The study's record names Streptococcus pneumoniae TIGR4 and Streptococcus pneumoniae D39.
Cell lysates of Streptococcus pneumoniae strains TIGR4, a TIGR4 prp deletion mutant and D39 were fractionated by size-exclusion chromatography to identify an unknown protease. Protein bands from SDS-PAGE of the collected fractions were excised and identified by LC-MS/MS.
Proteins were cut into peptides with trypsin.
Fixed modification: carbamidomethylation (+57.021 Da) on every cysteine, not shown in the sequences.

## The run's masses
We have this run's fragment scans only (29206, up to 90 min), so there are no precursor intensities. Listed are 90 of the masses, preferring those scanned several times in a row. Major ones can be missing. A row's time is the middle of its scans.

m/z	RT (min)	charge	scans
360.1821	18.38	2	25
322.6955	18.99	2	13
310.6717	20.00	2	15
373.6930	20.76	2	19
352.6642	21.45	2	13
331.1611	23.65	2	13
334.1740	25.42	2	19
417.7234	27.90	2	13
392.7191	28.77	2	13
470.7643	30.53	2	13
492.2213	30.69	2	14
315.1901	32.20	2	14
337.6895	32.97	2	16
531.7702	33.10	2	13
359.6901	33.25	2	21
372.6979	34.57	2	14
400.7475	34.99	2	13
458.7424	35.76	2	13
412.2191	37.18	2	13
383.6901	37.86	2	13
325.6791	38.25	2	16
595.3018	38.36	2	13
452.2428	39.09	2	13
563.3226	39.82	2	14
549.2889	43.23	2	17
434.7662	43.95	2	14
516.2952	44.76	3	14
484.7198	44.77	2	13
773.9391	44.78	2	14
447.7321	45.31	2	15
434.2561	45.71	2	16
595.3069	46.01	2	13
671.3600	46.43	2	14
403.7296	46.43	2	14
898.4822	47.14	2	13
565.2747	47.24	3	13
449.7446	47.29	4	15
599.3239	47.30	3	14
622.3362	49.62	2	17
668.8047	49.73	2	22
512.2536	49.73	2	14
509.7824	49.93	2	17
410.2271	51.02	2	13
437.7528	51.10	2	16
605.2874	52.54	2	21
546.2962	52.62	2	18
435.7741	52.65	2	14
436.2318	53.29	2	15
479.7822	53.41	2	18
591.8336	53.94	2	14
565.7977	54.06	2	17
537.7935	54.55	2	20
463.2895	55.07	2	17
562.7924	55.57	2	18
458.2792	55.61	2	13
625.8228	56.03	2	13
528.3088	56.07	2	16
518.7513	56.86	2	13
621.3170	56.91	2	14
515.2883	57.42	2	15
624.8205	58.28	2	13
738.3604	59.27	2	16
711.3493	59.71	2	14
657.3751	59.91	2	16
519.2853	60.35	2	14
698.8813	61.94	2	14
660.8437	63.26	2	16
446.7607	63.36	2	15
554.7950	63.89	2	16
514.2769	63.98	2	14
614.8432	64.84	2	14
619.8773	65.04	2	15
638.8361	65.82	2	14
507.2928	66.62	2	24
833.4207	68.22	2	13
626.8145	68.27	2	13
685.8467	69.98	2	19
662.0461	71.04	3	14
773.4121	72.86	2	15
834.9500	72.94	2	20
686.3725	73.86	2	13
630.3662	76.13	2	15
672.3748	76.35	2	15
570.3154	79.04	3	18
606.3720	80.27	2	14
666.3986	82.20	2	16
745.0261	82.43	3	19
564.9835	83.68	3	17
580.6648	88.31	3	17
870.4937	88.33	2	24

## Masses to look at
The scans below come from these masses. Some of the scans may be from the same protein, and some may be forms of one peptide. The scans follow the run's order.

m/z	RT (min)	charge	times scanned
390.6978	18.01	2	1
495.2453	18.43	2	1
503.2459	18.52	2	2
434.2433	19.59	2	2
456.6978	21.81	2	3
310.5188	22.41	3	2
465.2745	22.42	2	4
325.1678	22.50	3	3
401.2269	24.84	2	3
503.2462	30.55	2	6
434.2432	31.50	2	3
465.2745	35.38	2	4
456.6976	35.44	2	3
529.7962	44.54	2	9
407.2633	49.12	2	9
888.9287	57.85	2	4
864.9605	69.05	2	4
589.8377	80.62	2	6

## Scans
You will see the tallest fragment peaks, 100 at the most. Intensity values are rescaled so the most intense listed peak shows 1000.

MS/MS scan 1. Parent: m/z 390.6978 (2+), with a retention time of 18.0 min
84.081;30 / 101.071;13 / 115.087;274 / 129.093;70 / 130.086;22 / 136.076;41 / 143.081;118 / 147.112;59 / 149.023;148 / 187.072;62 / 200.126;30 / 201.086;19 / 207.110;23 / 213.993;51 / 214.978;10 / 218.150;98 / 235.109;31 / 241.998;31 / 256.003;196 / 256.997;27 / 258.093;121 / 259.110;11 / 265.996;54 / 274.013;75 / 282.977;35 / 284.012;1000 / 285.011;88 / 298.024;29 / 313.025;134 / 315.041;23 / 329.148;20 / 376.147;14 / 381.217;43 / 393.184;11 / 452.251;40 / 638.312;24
Peak assignments: 147.112 (y1 +K) | 218.150 (y2 +A) | 381.217 (y3 +Y) | 452.251 (y4 +A) | 638.312 (y6 +GE) | 143.081 (b2 +AA) | 329.148 (b4 +GE) | 130.086 (y1-NH3) | 115.087 (a2) | 84.081 (K-NH3 immonium) | 136.076 (Y immonium)
Interpretation: AAGEAYAK, 0.99
Source protein: Phosphoenolpyruvate-protein phosphotransferase (ptsI, A0A0H2ZMY1)

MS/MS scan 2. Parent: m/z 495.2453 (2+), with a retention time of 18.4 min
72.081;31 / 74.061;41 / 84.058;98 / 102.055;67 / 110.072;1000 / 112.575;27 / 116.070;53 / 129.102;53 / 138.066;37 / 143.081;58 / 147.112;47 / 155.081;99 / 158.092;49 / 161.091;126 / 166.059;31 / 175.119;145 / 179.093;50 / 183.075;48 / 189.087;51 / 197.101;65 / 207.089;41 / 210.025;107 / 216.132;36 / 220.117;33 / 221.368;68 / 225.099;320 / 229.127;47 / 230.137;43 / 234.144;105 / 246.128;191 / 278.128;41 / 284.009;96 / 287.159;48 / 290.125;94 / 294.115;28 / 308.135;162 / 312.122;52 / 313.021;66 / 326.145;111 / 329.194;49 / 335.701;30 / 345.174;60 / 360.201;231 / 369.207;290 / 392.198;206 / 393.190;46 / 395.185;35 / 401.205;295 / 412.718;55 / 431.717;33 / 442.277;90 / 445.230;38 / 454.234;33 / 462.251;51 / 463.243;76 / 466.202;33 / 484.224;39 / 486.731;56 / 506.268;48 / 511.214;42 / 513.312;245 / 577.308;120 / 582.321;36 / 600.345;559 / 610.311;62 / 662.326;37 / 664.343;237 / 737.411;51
Peak assignments: 175.119 (y1 +R) | 393.190 (y3 +M[+15.9949]A) | 506.268 (y4 +I) | 577.308 (y5 +A) | 664.343 (y6 +S) | 401.205 (y7++ +H) | 189.087 (b2 +TS) | 326.145 (b3 +H) | 207.089 (b4++ +S) | 484.224 (b5 +A) | 158.092 (y1-NH3) | 229.127 (y2-NH3) | 329.194 (y3-CH4SO) | 442.277 (y4-CH4SO) | 513.312 (y5-CH4SO) | 600.345 (y6-CH4SO) | 369.207 (y7-CH4SO++) | 392.198 (y7-H2O++) | 308.135 (b3-H2O) | 466.202 (b5-H2O) | 74.061 (a1) | 161.091 (a2) | 463.243 (parent-CH4SO++) | 486.731 (parent-NH3++) | 197.101 (internal-SH-CO) | 225.099 (internal-SH) | 110.072 (H immonium)
Interpretation: TSHSAIM[+15.9949]AR, 0.99
Source protein: Phosphoenolpyruvate-protein phosphotransferase (ptsI, A0A0H2ZMY1)

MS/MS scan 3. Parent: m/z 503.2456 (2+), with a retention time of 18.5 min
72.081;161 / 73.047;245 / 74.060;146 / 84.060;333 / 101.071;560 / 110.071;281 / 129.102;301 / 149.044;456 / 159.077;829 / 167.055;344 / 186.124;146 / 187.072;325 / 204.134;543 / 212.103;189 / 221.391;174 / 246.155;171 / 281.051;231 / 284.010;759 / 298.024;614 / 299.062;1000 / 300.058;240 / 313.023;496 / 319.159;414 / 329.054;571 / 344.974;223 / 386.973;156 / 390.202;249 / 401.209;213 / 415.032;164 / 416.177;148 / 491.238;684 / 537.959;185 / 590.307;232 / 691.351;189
Peak assignments: 204.134 (y2 +GK) | 319.159 (y3 +D) | 390.202 (y4 +A) | 491.238 (y5 +T) | 590.307 (y6 +V) | 691.351 (y7 +T) | 187.072 (b2 +DA) | 416.177 (b4 +QT) | 129.102 (y1-H2O) | 186.124 (y2-H2O) | 401.209 (y8-H2O++) | 159.077 (a2) | 72.081 (V immonium) | 74.060 (T immonium) | 101.071 (Q immonium)
Interpretation: DAQTVTADGK, 0.99
Source protein: Phosphoenolpyruvate-protein phosphotransferase (ptsI, A0A0H2ZMY1)

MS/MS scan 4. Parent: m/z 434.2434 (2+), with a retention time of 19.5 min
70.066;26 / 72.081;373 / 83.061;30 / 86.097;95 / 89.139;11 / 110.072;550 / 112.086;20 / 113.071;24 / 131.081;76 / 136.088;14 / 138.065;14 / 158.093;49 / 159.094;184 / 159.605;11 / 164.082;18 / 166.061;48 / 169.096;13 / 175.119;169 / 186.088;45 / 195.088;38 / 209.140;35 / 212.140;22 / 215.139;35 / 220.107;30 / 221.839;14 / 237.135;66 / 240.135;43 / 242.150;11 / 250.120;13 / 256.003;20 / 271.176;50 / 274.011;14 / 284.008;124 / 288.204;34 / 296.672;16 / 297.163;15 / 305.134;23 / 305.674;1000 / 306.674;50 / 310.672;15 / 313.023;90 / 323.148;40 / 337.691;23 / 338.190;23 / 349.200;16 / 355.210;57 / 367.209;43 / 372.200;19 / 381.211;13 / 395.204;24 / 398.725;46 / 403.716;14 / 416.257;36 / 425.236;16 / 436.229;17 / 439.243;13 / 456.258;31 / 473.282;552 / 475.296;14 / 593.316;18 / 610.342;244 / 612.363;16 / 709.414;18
Peak assignments: 175.119 (y1 +R) | 288.204 (y2 +L) | 416.257 (y3 +Q) | 473.282 (y4 +G) | 610.342 (y5 +H) | 305.674 (y5++) | 709.414 (y6 +V) | 355.210 (y6++) | 398.725 (y7++ +S) | 395.204 (b4) | 158.093 (y1-NH3) | 271.176 (y2-NH3) | 456.258 (y4-NH3) | 593.316 (y5-NH3) | 297.163 (y5-NH3++) | 240.135 (b3-H2O) | 131.081 (a2) | 367.209 (a4) | 425.236 (parent-H2O++) | 186.088 (internal-GQ) | 195.088 (internal-HG) | 209.140 (internal-VH-CO) | 237.135 (internal-VH) | 242.150 (internal-QL) | 323.148 (internal-HGQ) | 436.229 (internal-HGQL) | 72.081 (V immonium) | 86.097 (L/I immonium) | 110.072 (H immonium) | 112.086 (R-NH3 immonium)
Interpretation: ASVHGQLR, 0.99
Source protein: Phosphoenolpyruvate-protein phosphotransferase (ptsI, A0A0H2ZMY1)

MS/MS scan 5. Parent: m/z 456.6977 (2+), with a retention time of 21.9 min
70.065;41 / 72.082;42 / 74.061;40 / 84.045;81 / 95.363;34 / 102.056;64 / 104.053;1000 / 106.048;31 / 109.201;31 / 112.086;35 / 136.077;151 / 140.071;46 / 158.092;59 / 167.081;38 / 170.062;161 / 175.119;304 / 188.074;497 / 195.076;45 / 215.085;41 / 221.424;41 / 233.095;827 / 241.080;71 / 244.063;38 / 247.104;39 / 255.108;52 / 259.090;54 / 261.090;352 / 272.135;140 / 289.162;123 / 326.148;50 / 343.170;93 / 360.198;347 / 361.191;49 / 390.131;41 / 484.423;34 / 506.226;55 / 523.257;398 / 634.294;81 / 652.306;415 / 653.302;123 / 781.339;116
Peak assignments: 175.119 (y1 +R) | 289.162 (y2 +N) | 360.198 (y3 +A) | 523.257 (y4 +Y) | 652.306 (y5 +E) | 781.339 (y6 +E) | 261.090 (b2 +ME) | 390.131 (b3 +E) | 158.092 (y1-NH3) | 272.135 (y2-NH3) | 343.170 (y3-NH3) | 506.226 (y4-NH3) | 634.294 (y5-H2O) | 233.095 (a2) | 241.080 (internal-EE-H2O) | 259.090 (internal-EE) | 84.045 (E-H2O immonium) | 102.056 (E immonium) | 104.053 (M immonium) | 112.086 (R-NH3 immonium) | 136.077 (Y immonium)
Interpretation: MEEYANR, 0.99
Source protein: Phosphoenolpyruvate-protein phosphotransferase (ptsI, A0A0H2ZMY1)

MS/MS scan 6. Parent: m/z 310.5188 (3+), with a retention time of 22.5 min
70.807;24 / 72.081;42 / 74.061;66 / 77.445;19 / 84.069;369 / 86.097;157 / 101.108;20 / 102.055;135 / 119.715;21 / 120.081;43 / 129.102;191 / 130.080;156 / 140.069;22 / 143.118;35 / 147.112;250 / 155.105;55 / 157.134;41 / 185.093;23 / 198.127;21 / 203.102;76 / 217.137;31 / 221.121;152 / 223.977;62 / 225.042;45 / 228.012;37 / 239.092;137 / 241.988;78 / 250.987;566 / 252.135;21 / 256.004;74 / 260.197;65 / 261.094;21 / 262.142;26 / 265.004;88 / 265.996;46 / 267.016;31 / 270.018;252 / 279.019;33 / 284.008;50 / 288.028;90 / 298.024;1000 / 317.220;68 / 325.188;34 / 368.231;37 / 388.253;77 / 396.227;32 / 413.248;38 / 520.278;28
Peak assignments: 147.112 (y1 +K) | 74.061 (y1++) | 260.197 (y2 +L) | 317.220 (y3 +G) | 388.253 (y4 +A) | 413.248 (b4) | 129.102 (y1-H2O) | 325.188 (b3-NH3) | 396.227 (b4-NH3) | 198.127 (b4-H2O++) | 101.108 (a1) | 72.081 (V immonium) | 86.097 (L/I immonium) | 102.055 (E immonium)
Interpretation: KVNAEAGLK, 0.99
Source protein: Phosphoenolpyruvate-protein phosphotransferase (ptsI, A0A0H2ZMY1)

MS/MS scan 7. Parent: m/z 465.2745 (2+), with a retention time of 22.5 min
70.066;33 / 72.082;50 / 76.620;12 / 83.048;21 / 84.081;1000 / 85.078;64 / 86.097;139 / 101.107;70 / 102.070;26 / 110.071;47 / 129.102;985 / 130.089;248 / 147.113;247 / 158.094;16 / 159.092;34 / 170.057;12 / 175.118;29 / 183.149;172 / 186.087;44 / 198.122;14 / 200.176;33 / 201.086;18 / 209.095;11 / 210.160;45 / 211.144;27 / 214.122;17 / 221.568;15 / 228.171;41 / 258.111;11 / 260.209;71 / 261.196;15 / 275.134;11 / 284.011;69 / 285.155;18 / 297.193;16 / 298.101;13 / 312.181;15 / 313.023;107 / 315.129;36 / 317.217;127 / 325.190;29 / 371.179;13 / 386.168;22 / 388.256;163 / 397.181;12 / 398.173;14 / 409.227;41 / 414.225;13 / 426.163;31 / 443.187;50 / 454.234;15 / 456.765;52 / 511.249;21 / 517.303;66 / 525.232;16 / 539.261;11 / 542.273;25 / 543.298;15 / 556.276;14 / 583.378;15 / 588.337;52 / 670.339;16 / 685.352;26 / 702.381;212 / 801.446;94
Same neutral mass as scan 6, at another charge and at about the same time. Recurring here: that scan's y1, y3 and y4.
Peak assignments: 147.113 (y1 +K) | 317.217 (y3 +GL) | 388.256 (y4 +A) | 517.303 (y5 +E) | 588.337 (y6 +A) | 702.381 (y7 +N) | 801.446 (y8 +V) | 228.171 (b2 +KV) | 129.102 (y1-H2O) | 685.352 (y7-NH3) | 210.160 (b2-H2O) | 211.144 (b2-NH3) | 325.190 (b3-NH3) | 198.122 (b4-H2O++) | 101.107 (a1) | 200.176 (a2) | 456.765 (parent-NH3++) | 285.155 (internal-VNA) | 315.129 (internal-NAE) | 386.168 (internal-NAEA) | 72.082 (V immonium) | 84.081 (K-NH3 immonium) | 86.097 (L/I immonium)
Interpretation: KVNAEAGLK, 0.99
Source protein: Phosphoenolpyruvate-protein phosphotransferase (ptsI, A0A0H2ZMY1)

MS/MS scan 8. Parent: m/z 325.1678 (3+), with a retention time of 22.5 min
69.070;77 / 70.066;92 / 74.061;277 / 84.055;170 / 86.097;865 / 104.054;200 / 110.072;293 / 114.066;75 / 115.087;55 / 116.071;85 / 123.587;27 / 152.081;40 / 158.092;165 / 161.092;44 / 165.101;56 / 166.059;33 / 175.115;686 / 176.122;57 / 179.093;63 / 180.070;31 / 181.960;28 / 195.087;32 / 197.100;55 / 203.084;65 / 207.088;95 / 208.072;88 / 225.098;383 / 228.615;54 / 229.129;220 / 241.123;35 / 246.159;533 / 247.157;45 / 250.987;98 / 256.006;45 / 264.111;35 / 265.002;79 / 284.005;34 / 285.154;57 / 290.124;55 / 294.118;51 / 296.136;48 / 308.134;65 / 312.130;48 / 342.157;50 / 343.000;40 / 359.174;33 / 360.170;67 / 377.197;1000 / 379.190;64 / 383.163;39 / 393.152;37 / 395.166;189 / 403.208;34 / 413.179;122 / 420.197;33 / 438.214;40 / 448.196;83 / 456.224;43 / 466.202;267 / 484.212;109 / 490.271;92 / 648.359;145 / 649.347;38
Against scan 2, the neutral mass is about 15.99 Da lighter. Shared peaks include scan 2's b5 and y1. Moved by the same mass: that scan's y3 to 377.197, y4 to 490.271, y6 to 648.359.
Peak assignments: 175.115 (y1 +R) | 246.159 (y2 +A) | 377.197 (y3 +M) | 490.271 (y4 +I) | 648.359 (y6 +SA) | 413.179 (b4) | 484.212 (b5 +A) | 158.092 (y1-NH3) | 229.129 (y2-NH3) | 360.170 (y3-NH3) | 308.134 (b3-H2O) | 395.166 (b4-H2O) | 466.202 (b5-H2O) | 74.061 (a1) | 161.092 (a2) | 456.224 (a5) | 203.084 (internal-MA) | 207.088 (internal-SH-H2O) | 225.098 (internal-SH) | 294.118 (internal-SHS-H2O) | 296.136 (internal-HSA) | 312.130 (internal-SHS) | 86.097 (L/I immonium) | 104.054 (M immonium) | 110.072 (H immonium)
Interpretation: TSHSAIMAR, 0.99
Source protein: Phosphoenolpyruvate-protein phosphotransferase (ptsI, A0A0H2ZMY1)

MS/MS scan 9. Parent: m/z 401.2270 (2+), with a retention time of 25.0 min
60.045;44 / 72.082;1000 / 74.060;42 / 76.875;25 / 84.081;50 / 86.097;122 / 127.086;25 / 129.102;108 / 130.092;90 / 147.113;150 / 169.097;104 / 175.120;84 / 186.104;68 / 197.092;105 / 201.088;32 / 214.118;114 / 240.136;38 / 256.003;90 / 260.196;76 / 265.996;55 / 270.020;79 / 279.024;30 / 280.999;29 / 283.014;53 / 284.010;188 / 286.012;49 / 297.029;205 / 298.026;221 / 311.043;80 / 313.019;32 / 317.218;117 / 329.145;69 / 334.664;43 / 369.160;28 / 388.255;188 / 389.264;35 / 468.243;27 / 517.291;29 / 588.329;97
Against scan 7, this peptide measures about 128.10 Da lighter. The peaks in common include that scan's y1, y3, y4, y5 and y6.
Peak assignments: 147.113 (y1 +K) | 260.196 (y2 +L) | 317.218 (y3 +G) | 388.255 (y4 +A) | 517.291 (y5 +E) | 588.329 (y6 +A) | 214.118 (b2 +VN) | 129.102 (y1-H2O) | 197.092 (b2-NH3) | 201.088 (internal-AE) | 329.145 (internal-AEAG) | 72.082 (V immonium) | 84.081 (K-NH3 immonium) | 86.097 (L/I immonium)
Interpretation: VNAEAGLK, 0.99
Source protein: Phosphoenolpyruvate-protein phosphotransferase (ptsI, A0A0H2ZMY1)

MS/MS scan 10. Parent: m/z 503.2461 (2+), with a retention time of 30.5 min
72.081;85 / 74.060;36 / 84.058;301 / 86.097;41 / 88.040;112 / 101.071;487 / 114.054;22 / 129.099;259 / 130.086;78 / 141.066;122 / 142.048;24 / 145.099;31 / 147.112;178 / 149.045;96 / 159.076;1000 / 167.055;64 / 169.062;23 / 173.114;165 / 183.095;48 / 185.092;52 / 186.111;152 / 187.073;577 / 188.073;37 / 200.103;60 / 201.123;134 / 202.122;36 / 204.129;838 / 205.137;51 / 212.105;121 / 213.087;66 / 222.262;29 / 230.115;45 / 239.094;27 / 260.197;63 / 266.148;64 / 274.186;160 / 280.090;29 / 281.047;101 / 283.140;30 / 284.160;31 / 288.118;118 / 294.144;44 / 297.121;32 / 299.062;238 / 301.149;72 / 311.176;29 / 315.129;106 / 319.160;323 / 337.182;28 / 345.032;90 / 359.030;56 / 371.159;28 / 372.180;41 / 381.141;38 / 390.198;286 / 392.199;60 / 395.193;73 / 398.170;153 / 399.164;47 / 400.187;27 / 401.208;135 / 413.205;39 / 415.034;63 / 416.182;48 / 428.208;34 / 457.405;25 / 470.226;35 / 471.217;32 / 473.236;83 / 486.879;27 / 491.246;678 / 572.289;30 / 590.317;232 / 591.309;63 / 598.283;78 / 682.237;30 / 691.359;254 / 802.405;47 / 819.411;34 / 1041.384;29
Same precursor as scan 3, but 12 min later. Recurring here: scan 3's b2, b4, y3, y4, y5, y6 and y7.
Peak assignments: 147.112 (y1 +K) | 319.160 (y3 +DG) | 390.198 (y4 +A) | 491.246 (y5 +T) | 590.317 (y6 +V) | 691.359 (y7 +T) | 819.411 (y8 +Q) | 187.073 (b2 +DA) | 315.129 (b3 +Q) | 416.182 (b4 +T) | 130.086 (y1-NH3) | 301.149 (y3-H2O) | 473.236 (y5-H2O) | 337.182 (y7-H2O++) | 802.405 (y8-NH3) | 401.208 (y8-H2O++) | 169.062 (b2-H2O) | 297.121 (b3-H2O) | 398.170 (b4-H2O) | 598.283 (b6-H2O) | 88.040 (a1) | 159.076 (a2) | 200.103 (internal-AQ) | 201.123 (internal-TV) | 212.105 (internal-QT-H2O) | 230.115 (internal-QT) | 288.118 (internal-TAD) | 72.081 (V immonium) | 74.060 (T immonium) | 101.071 (Q immonium)
Interpretation: DAQTVTADGK, 0.99
Source protein: Phosphoenolpyruvate-protein phosphotransferase (ptsI, A0A0H2ZMY1)

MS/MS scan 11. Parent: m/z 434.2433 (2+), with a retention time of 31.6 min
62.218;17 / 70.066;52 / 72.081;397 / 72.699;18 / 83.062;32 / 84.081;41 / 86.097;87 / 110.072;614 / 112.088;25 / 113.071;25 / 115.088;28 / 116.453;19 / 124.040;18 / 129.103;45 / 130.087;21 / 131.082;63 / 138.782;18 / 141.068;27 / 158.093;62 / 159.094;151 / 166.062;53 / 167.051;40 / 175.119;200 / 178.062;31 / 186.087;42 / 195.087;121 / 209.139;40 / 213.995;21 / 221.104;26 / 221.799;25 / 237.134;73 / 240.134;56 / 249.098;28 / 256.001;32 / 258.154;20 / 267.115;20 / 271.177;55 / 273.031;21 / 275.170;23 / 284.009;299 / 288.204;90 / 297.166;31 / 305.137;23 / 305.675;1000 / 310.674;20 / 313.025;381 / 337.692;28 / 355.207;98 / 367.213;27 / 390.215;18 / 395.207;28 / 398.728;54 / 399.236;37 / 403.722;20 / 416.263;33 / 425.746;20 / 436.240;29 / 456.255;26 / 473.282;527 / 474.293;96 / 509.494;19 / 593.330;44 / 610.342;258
The same precursor as scan 4, but 12 min later. The peaks in common include scan 4's y1, y2, y3, y4, y5, y5++, y6++ and y7++.
Peak assignments: 175.119 (y1 +R) | 288.204 (y2 +L) | 416.263 (y3 +Q) | 473.282 (y4 +G) | 610.342 (y5 +H) | 305.675 (y5++) | 355.207 (y6++ +V) | 398.728 (y7++ +S) | 395.207 (b4) | 158.093 (y1-NH3) | 271.177 (y2-NH3) | 399.236 (y3-NH3) | 456.255 (y4-NH3) | 297.166 (y5-NH3++) | 390.215 (y7-NH3++) | 141.068 (b2-H2O) | 240.134 (b3-H2O) | 131.082 (a2) | 186.087 (internal-GQ) | 195.087 (internal-HG) | 209.139 (internal-VH-CO) | 237.134 (internal-VH) | 72.081 (V immonium) | 86.097 (L/I immonium) | 110.072 (H immonium) | 112.088 (R-NH3 immonium)
Interpretation: ASVHGQLR, 0.99
Source protein: Phosphoenolpyruvate-protein phosphotransferase (ptsI, A0A0H2ZMY1)

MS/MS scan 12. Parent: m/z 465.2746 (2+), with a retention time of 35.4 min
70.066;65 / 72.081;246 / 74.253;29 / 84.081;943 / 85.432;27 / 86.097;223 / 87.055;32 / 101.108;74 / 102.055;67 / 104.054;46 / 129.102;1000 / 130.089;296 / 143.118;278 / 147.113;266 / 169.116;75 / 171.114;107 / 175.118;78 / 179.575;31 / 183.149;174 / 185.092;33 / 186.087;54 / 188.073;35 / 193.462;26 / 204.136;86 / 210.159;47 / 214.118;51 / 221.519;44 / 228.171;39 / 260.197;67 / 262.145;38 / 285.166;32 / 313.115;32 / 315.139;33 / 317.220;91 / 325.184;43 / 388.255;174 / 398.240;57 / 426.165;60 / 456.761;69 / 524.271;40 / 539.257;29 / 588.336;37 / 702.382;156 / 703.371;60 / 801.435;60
Same neutral mass as scan 6, in a different charge state, but 13 min later. The peaks in common include that scan's y1, y2, y3 and y4.
Peak assignments: 147.113 (y1 +K) | 260.197 (y2 +L) | 317.220 (y3 +G) | 388.255 (y4 +A) | 588.336 (y6 +AE) | 702.382 (y7 +N) | 228.171 (b2 +KV) | 129.102 (y1-H2O) | 210.159 (b2-H2O) | 325.184 (b3-NH3) | 101.108 (a1) | 456.761 (parent-NH3++) | 72.081 (V immonium) | 84.081 (K-NH3 immonium) | 86.097 (L/I immonium) | 87.055 (N immonium) | 102.055 (E immonium)
Interpretation: KVNAEAGLK, 0.99
Source protein: Phosphoenolpyruvate-protein phosphotransferase (ptsI, A0A0H2ZMY1)

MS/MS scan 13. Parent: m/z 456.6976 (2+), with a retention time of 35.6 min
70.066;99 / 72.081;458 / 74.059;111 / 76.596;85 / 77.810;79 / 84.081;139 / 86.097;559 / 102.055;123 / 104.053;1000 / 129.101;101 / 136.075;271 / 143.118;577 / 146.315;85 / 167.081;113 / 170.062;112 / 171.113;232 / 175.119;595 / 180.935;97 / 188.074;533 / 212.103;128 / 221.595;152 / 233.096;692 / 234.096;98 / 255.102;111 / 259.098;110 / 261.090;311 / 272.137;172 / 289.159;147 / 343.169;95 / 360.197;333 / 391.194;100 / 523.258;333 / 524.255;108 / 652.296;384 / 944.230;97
Same precursor as scan 5, but 14 min later. Shared peaks include that scan's b2, y1, y2, y3, y4 and y5.
Peak assignments: 175.119 (y1 +R) | 289.159 (y2 +N) | 360.197 (y3 +A) | 523.258 (y4 +Y) | 652.296 (y5 +E) | 261.090 (b2 +ME) | 272.137 (y2-NH3) | 343.169 (y3-NH3) | 233.096 (a2) | 102.055 (E immonium) | 104.053 (M immonium) | 136.075 (Y immonium)
Interpretation: MEEYANR, 0.99
Source protein: Phosphoenolpyruvate-protein phosphotransferase (ptsI, A0A0H2ZMY1)

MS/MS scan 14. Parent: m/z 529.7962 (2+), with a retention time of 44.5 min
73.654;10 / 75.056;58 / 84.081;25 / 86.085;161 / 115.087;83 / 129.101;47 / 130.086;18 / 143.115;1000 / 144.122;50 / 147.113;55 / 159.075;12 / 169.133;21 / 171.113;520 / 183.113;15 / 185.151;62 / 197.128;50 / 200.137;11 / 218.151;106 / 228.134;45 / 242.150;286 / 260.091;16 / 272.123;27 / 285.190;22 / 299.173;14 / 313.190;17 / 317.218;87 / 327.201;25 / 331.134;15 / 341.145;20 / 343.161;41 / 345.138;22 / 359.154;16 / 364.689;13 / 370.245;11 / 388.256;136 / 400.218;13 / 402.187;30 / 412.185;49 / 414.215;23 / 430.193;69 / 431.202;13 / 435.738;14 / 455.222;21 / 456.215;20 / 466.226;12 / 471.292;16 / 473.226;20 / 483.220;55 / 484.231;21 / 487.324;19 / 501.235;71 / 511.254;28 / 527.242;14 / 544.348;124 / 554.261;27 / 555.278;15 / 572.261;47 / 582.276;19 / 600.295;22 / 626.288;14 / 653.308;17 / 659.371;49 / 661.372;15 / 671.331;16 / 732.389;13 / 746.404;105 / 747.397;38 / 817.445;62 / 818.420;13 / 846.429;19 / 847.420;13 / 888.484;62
Peak assignments: 147.113 (y1 +K) | 218.151 (y2 +A) | 317.218 (y3 +V) | 388.256 (y4 +A) | 487.324 (y5 +V) | 544.348 (y6 +G) | 659.371 (y7 +D) | 746.404 (y8 +S) | 817.445 (y9 +A) | 888.484 (y10 +A) | 171.113 (b2 +GI) | 242.150 (b3 +A) | 313.190 (b4 +A) | 400.218 (b5 +S) | 572.261 (b7 +DG) | 671.331 (b8 +V) | 129.101 (y1-H2O) | 130.086 (y1-NH3) | 200.137 (y2-H2O) | 370.245 (y4-H2O) | 435.738 (y10-H2O++) | 554.261 (b7-H2O) | 143.115 (a2) | 285.190 (a4) | 159.075 (internal-AS) | 228.134 (internal-GVA) | 272.123 (internal-DGV) | 327.201 (internal-GVAV) | 343.161 (internal-DGVA) | 345.138 (internal-AASD) | 359.154 (internal-SDGV) | 84.081 (K-NH3 immonium)
Interpretation: GIAASDGVAVAK, 0.99
Source protein: Phosphoenolpyruvate-protein phosphotransferase (ptsI, A0A0H2ZMY1)

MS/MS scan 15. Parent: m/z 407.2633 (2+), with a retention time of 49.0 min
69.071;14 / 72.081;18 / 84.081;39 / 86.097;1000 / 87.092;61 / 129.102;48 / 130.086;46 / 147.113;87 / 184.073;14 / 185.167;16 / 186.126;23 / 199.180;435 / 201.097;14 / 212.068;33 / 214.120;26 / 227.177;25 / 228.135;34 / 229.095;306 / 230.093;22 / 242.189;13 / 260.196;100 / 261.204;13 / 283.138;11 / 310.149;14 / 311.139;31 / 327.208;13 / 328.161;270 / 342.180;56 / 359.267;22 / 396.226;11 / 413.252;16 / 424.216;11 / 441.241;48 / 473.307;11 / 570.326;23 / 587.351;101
Peak assignments: 147.113 (y1 +K) | 260.196 (y2 +I) | 359.267 (y3 +V) | 473.307 (y4 +N) | 587.351 (y5 +N) | 227.177 (b2 +LI) | 129.102 (y1-H2O) | 130.086 (y1-NH3) | 242.189 (y2-H2O) | 570.326 (y5-NH3) | 199.180 (a2) | 186.126 (internal-NV-CO) | 201.097 (internal-NN-CO) | 214.120 (internal-NV) | 228.135 (internal-IN) | 229.095 (internal-NN) | 328.161 (internal-NNV) | 342.180 (internal-INN) | 72.081 (V immonium) | 84.081 (K-NH3 immonium) | 86.097 (L/I immonium)
Interpretation: LINNVIK, 0.99
Source protein: Phosphoenolpyruvate-protein phosphotransferase (ptsI, A0A0H2ZMY1)

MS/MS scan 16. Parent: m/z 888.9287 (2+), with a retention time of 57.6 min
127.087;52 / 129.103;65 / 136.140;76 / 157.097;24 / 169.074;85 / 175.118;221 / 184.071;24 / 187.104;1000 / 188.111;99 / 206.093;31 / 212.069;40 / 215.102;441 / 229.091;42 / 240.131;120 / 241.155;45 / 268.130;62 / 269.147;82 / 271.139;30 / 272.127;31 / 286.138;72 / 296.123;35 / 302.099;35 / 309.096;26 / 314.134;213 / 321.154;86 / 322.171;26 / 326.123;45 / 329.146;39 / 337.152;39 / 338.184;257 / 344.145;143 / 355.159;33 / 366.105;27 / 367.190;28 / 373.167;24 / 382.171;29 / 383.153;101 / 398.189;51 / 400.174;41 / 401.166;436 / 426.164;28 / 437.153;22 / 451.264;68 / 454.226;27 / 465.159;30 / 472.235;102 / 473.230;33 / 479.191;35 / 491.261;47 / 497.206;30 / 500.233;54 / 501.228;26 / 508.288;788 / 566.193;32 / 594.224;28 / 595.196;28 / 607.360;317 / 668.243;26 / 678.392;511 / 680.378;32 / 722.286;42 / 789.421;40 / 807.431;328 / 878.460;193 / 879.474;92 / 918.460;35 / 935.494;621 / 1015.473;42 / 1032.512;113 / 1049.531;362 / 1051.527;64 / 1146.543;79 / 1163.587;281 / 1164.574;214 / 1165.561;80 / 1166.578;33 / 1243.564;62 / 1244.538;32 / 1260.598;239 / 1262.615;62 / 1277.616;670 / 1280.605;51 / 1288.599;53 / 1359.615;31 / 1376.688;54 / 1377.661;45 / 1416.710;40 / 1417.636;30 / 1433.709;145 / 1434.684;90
Peak assignments: 175.118 (y1 +R) | 338.184 (y2 +Y) | 451.264 (y3 +L) | 508.288 (y4 +G) | 607.360 (y5 +V) | 678.392 (y6 +A) | 807.431 (y7 +E) | 878.460 (y8 +A) | 935.494 (y9 +G) | 1049.531 (y10 +N) | 1163.587 (y11 +N) | 1277.616 (y12 +N) | 1376.688 (y13 +V) | 1433.709 (y14 +G) | 215.102 (b2 +DV) | 344.145 (b3 +E) | 401.166 (b4 +G) | 500.233 (b5 +V) | 321.154 (y2-NH3) | 491.261 (y4-NH3) | 789.421 (y7-H2O) | 918.460 (y9-NH3) | 1032.512 (y10-NH3) | 1146.543 (y11-NH3) | 1260.598 (y12-NH3) | 383.153 (b4-H2O) | 129.103 (internal-GV-CO) | 157.097 (internal-GV) | 229.091 (internal-NN) | 268.130 (internal-VEG-H2O) | 271.139 (internal-GVN) | 286.138 (internal-VEG) | 329.146 (internal-GAEA)
Interpretation: DVEGVNNNGAEAVGLYR, 0.99
Source protein: Phosphoenolpyruvate-protein phosphotransferase (ptsI, A0A0H2ZMY1)

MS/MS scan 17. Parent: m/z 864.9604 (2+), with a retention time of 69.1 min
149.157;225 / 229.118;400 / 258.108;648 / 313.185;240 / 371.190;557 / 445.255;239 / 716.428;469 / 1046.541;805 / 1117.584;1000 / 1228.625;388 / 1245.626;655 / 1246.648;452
Peak assignments: 716.428 (y6) | 1046.541 (y9 +SQD) | 1117.584 (y10 +A) | 1245.626 (y11 +Q) | 229.118 (b2 +LD) | 371.190 (b4 +AA) | 1228.625 (y11-NH3) | 258.108 (internal-DAA) | 313.185 (internal-ALQ)
Interpretation: LDAALQASQDELSVIR, 0.90
Source protein: Phosphoenolpyruvate-protein phosphotransferase (ptsI, A0A0H2ZMY1)

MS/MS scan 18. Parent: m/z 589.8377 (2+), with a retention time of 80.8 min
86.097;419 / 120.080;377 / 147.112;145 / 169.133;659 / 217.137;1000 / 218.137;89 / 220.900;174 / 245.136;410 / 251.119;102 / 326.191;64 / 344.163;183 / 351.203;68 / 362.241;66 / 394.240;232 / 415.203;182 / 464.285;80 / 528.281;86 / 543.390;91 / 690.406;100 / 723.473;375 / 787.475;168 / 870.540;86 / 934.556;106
Peak assignments: 147.112 (y1 +K) | 543.390 (y5) | 787.475 (y7 +PM[+15.9949]) | 394.240 (y7++) | 934.556 (y8 +F) | 245.136 (b2 +IM) | 362.241 (y7-CH4SO++) | 217.137 (a2) | 344.163 (internal-PM[+15.9949]V) | 415.203 (internal-PM[+15.9949]VA) | 86.097 (L/I immonium) | 120.080 (F immonium)
Interpretation: IMFPM[+15.9949]VALLK, 0.90
Source protein: Phosphoenolpyruvate-protein phosphotransferase (ptsI, A0A0H2ZMY1)

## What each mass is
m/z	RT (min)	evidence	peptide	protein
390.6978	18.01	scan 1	AAGEAYAK	ptsI
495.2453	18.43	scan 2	TSHSAIM[+15.9949]AR	ptsI
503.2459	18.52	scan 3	DAQTVTADGK	ptsI
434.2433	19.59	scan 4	ASVHGQLR	ptsI
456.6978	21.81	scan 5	MEEYANR	ptsI
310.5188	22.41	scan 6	KVNAEAGLK	ptsI
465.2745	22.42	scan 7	KVNAEAGLK	ptsI
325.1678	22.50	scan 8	TSHSAIMAR	ptsI
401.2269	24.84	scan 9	VNAEAGLK	ptsI
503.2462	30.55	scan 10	DAQTVTADGK	ptsI
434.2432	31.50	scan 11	ASVHGQLR	ptsI
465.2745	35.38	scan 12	KVNAEAGLK	ptsI
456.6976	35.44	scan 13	MEEYANR	ptsI
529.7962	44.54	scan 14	GIAASDGVAVAK	ptsI
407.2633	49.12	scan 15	LINNVIK	ptsI
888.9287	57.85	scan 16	DVEGVNNNGAEAVGLYR	ptsI
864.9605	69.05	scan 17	LDAALQASQDELSVIR	ptsI
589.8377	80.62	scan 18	IMFPM[+15.9949]VALLK	ptsI

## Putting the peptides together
- Scans 1, 2, 3, 4, 5, 6, 7, 8, 9, 10, 11, 12, 13, 14, 15, 16, 17 and 18: 12 peptides of Phosphoenolpyruvate-protein phosphotransferase (ptsI, A0A0H2ZMY1). These scans cover residues 7-18, 44-59, 98-106, 189-197, 243-250, 260-269, 282-298, 384-401, 488-494 and 549-555 of its 577 residues.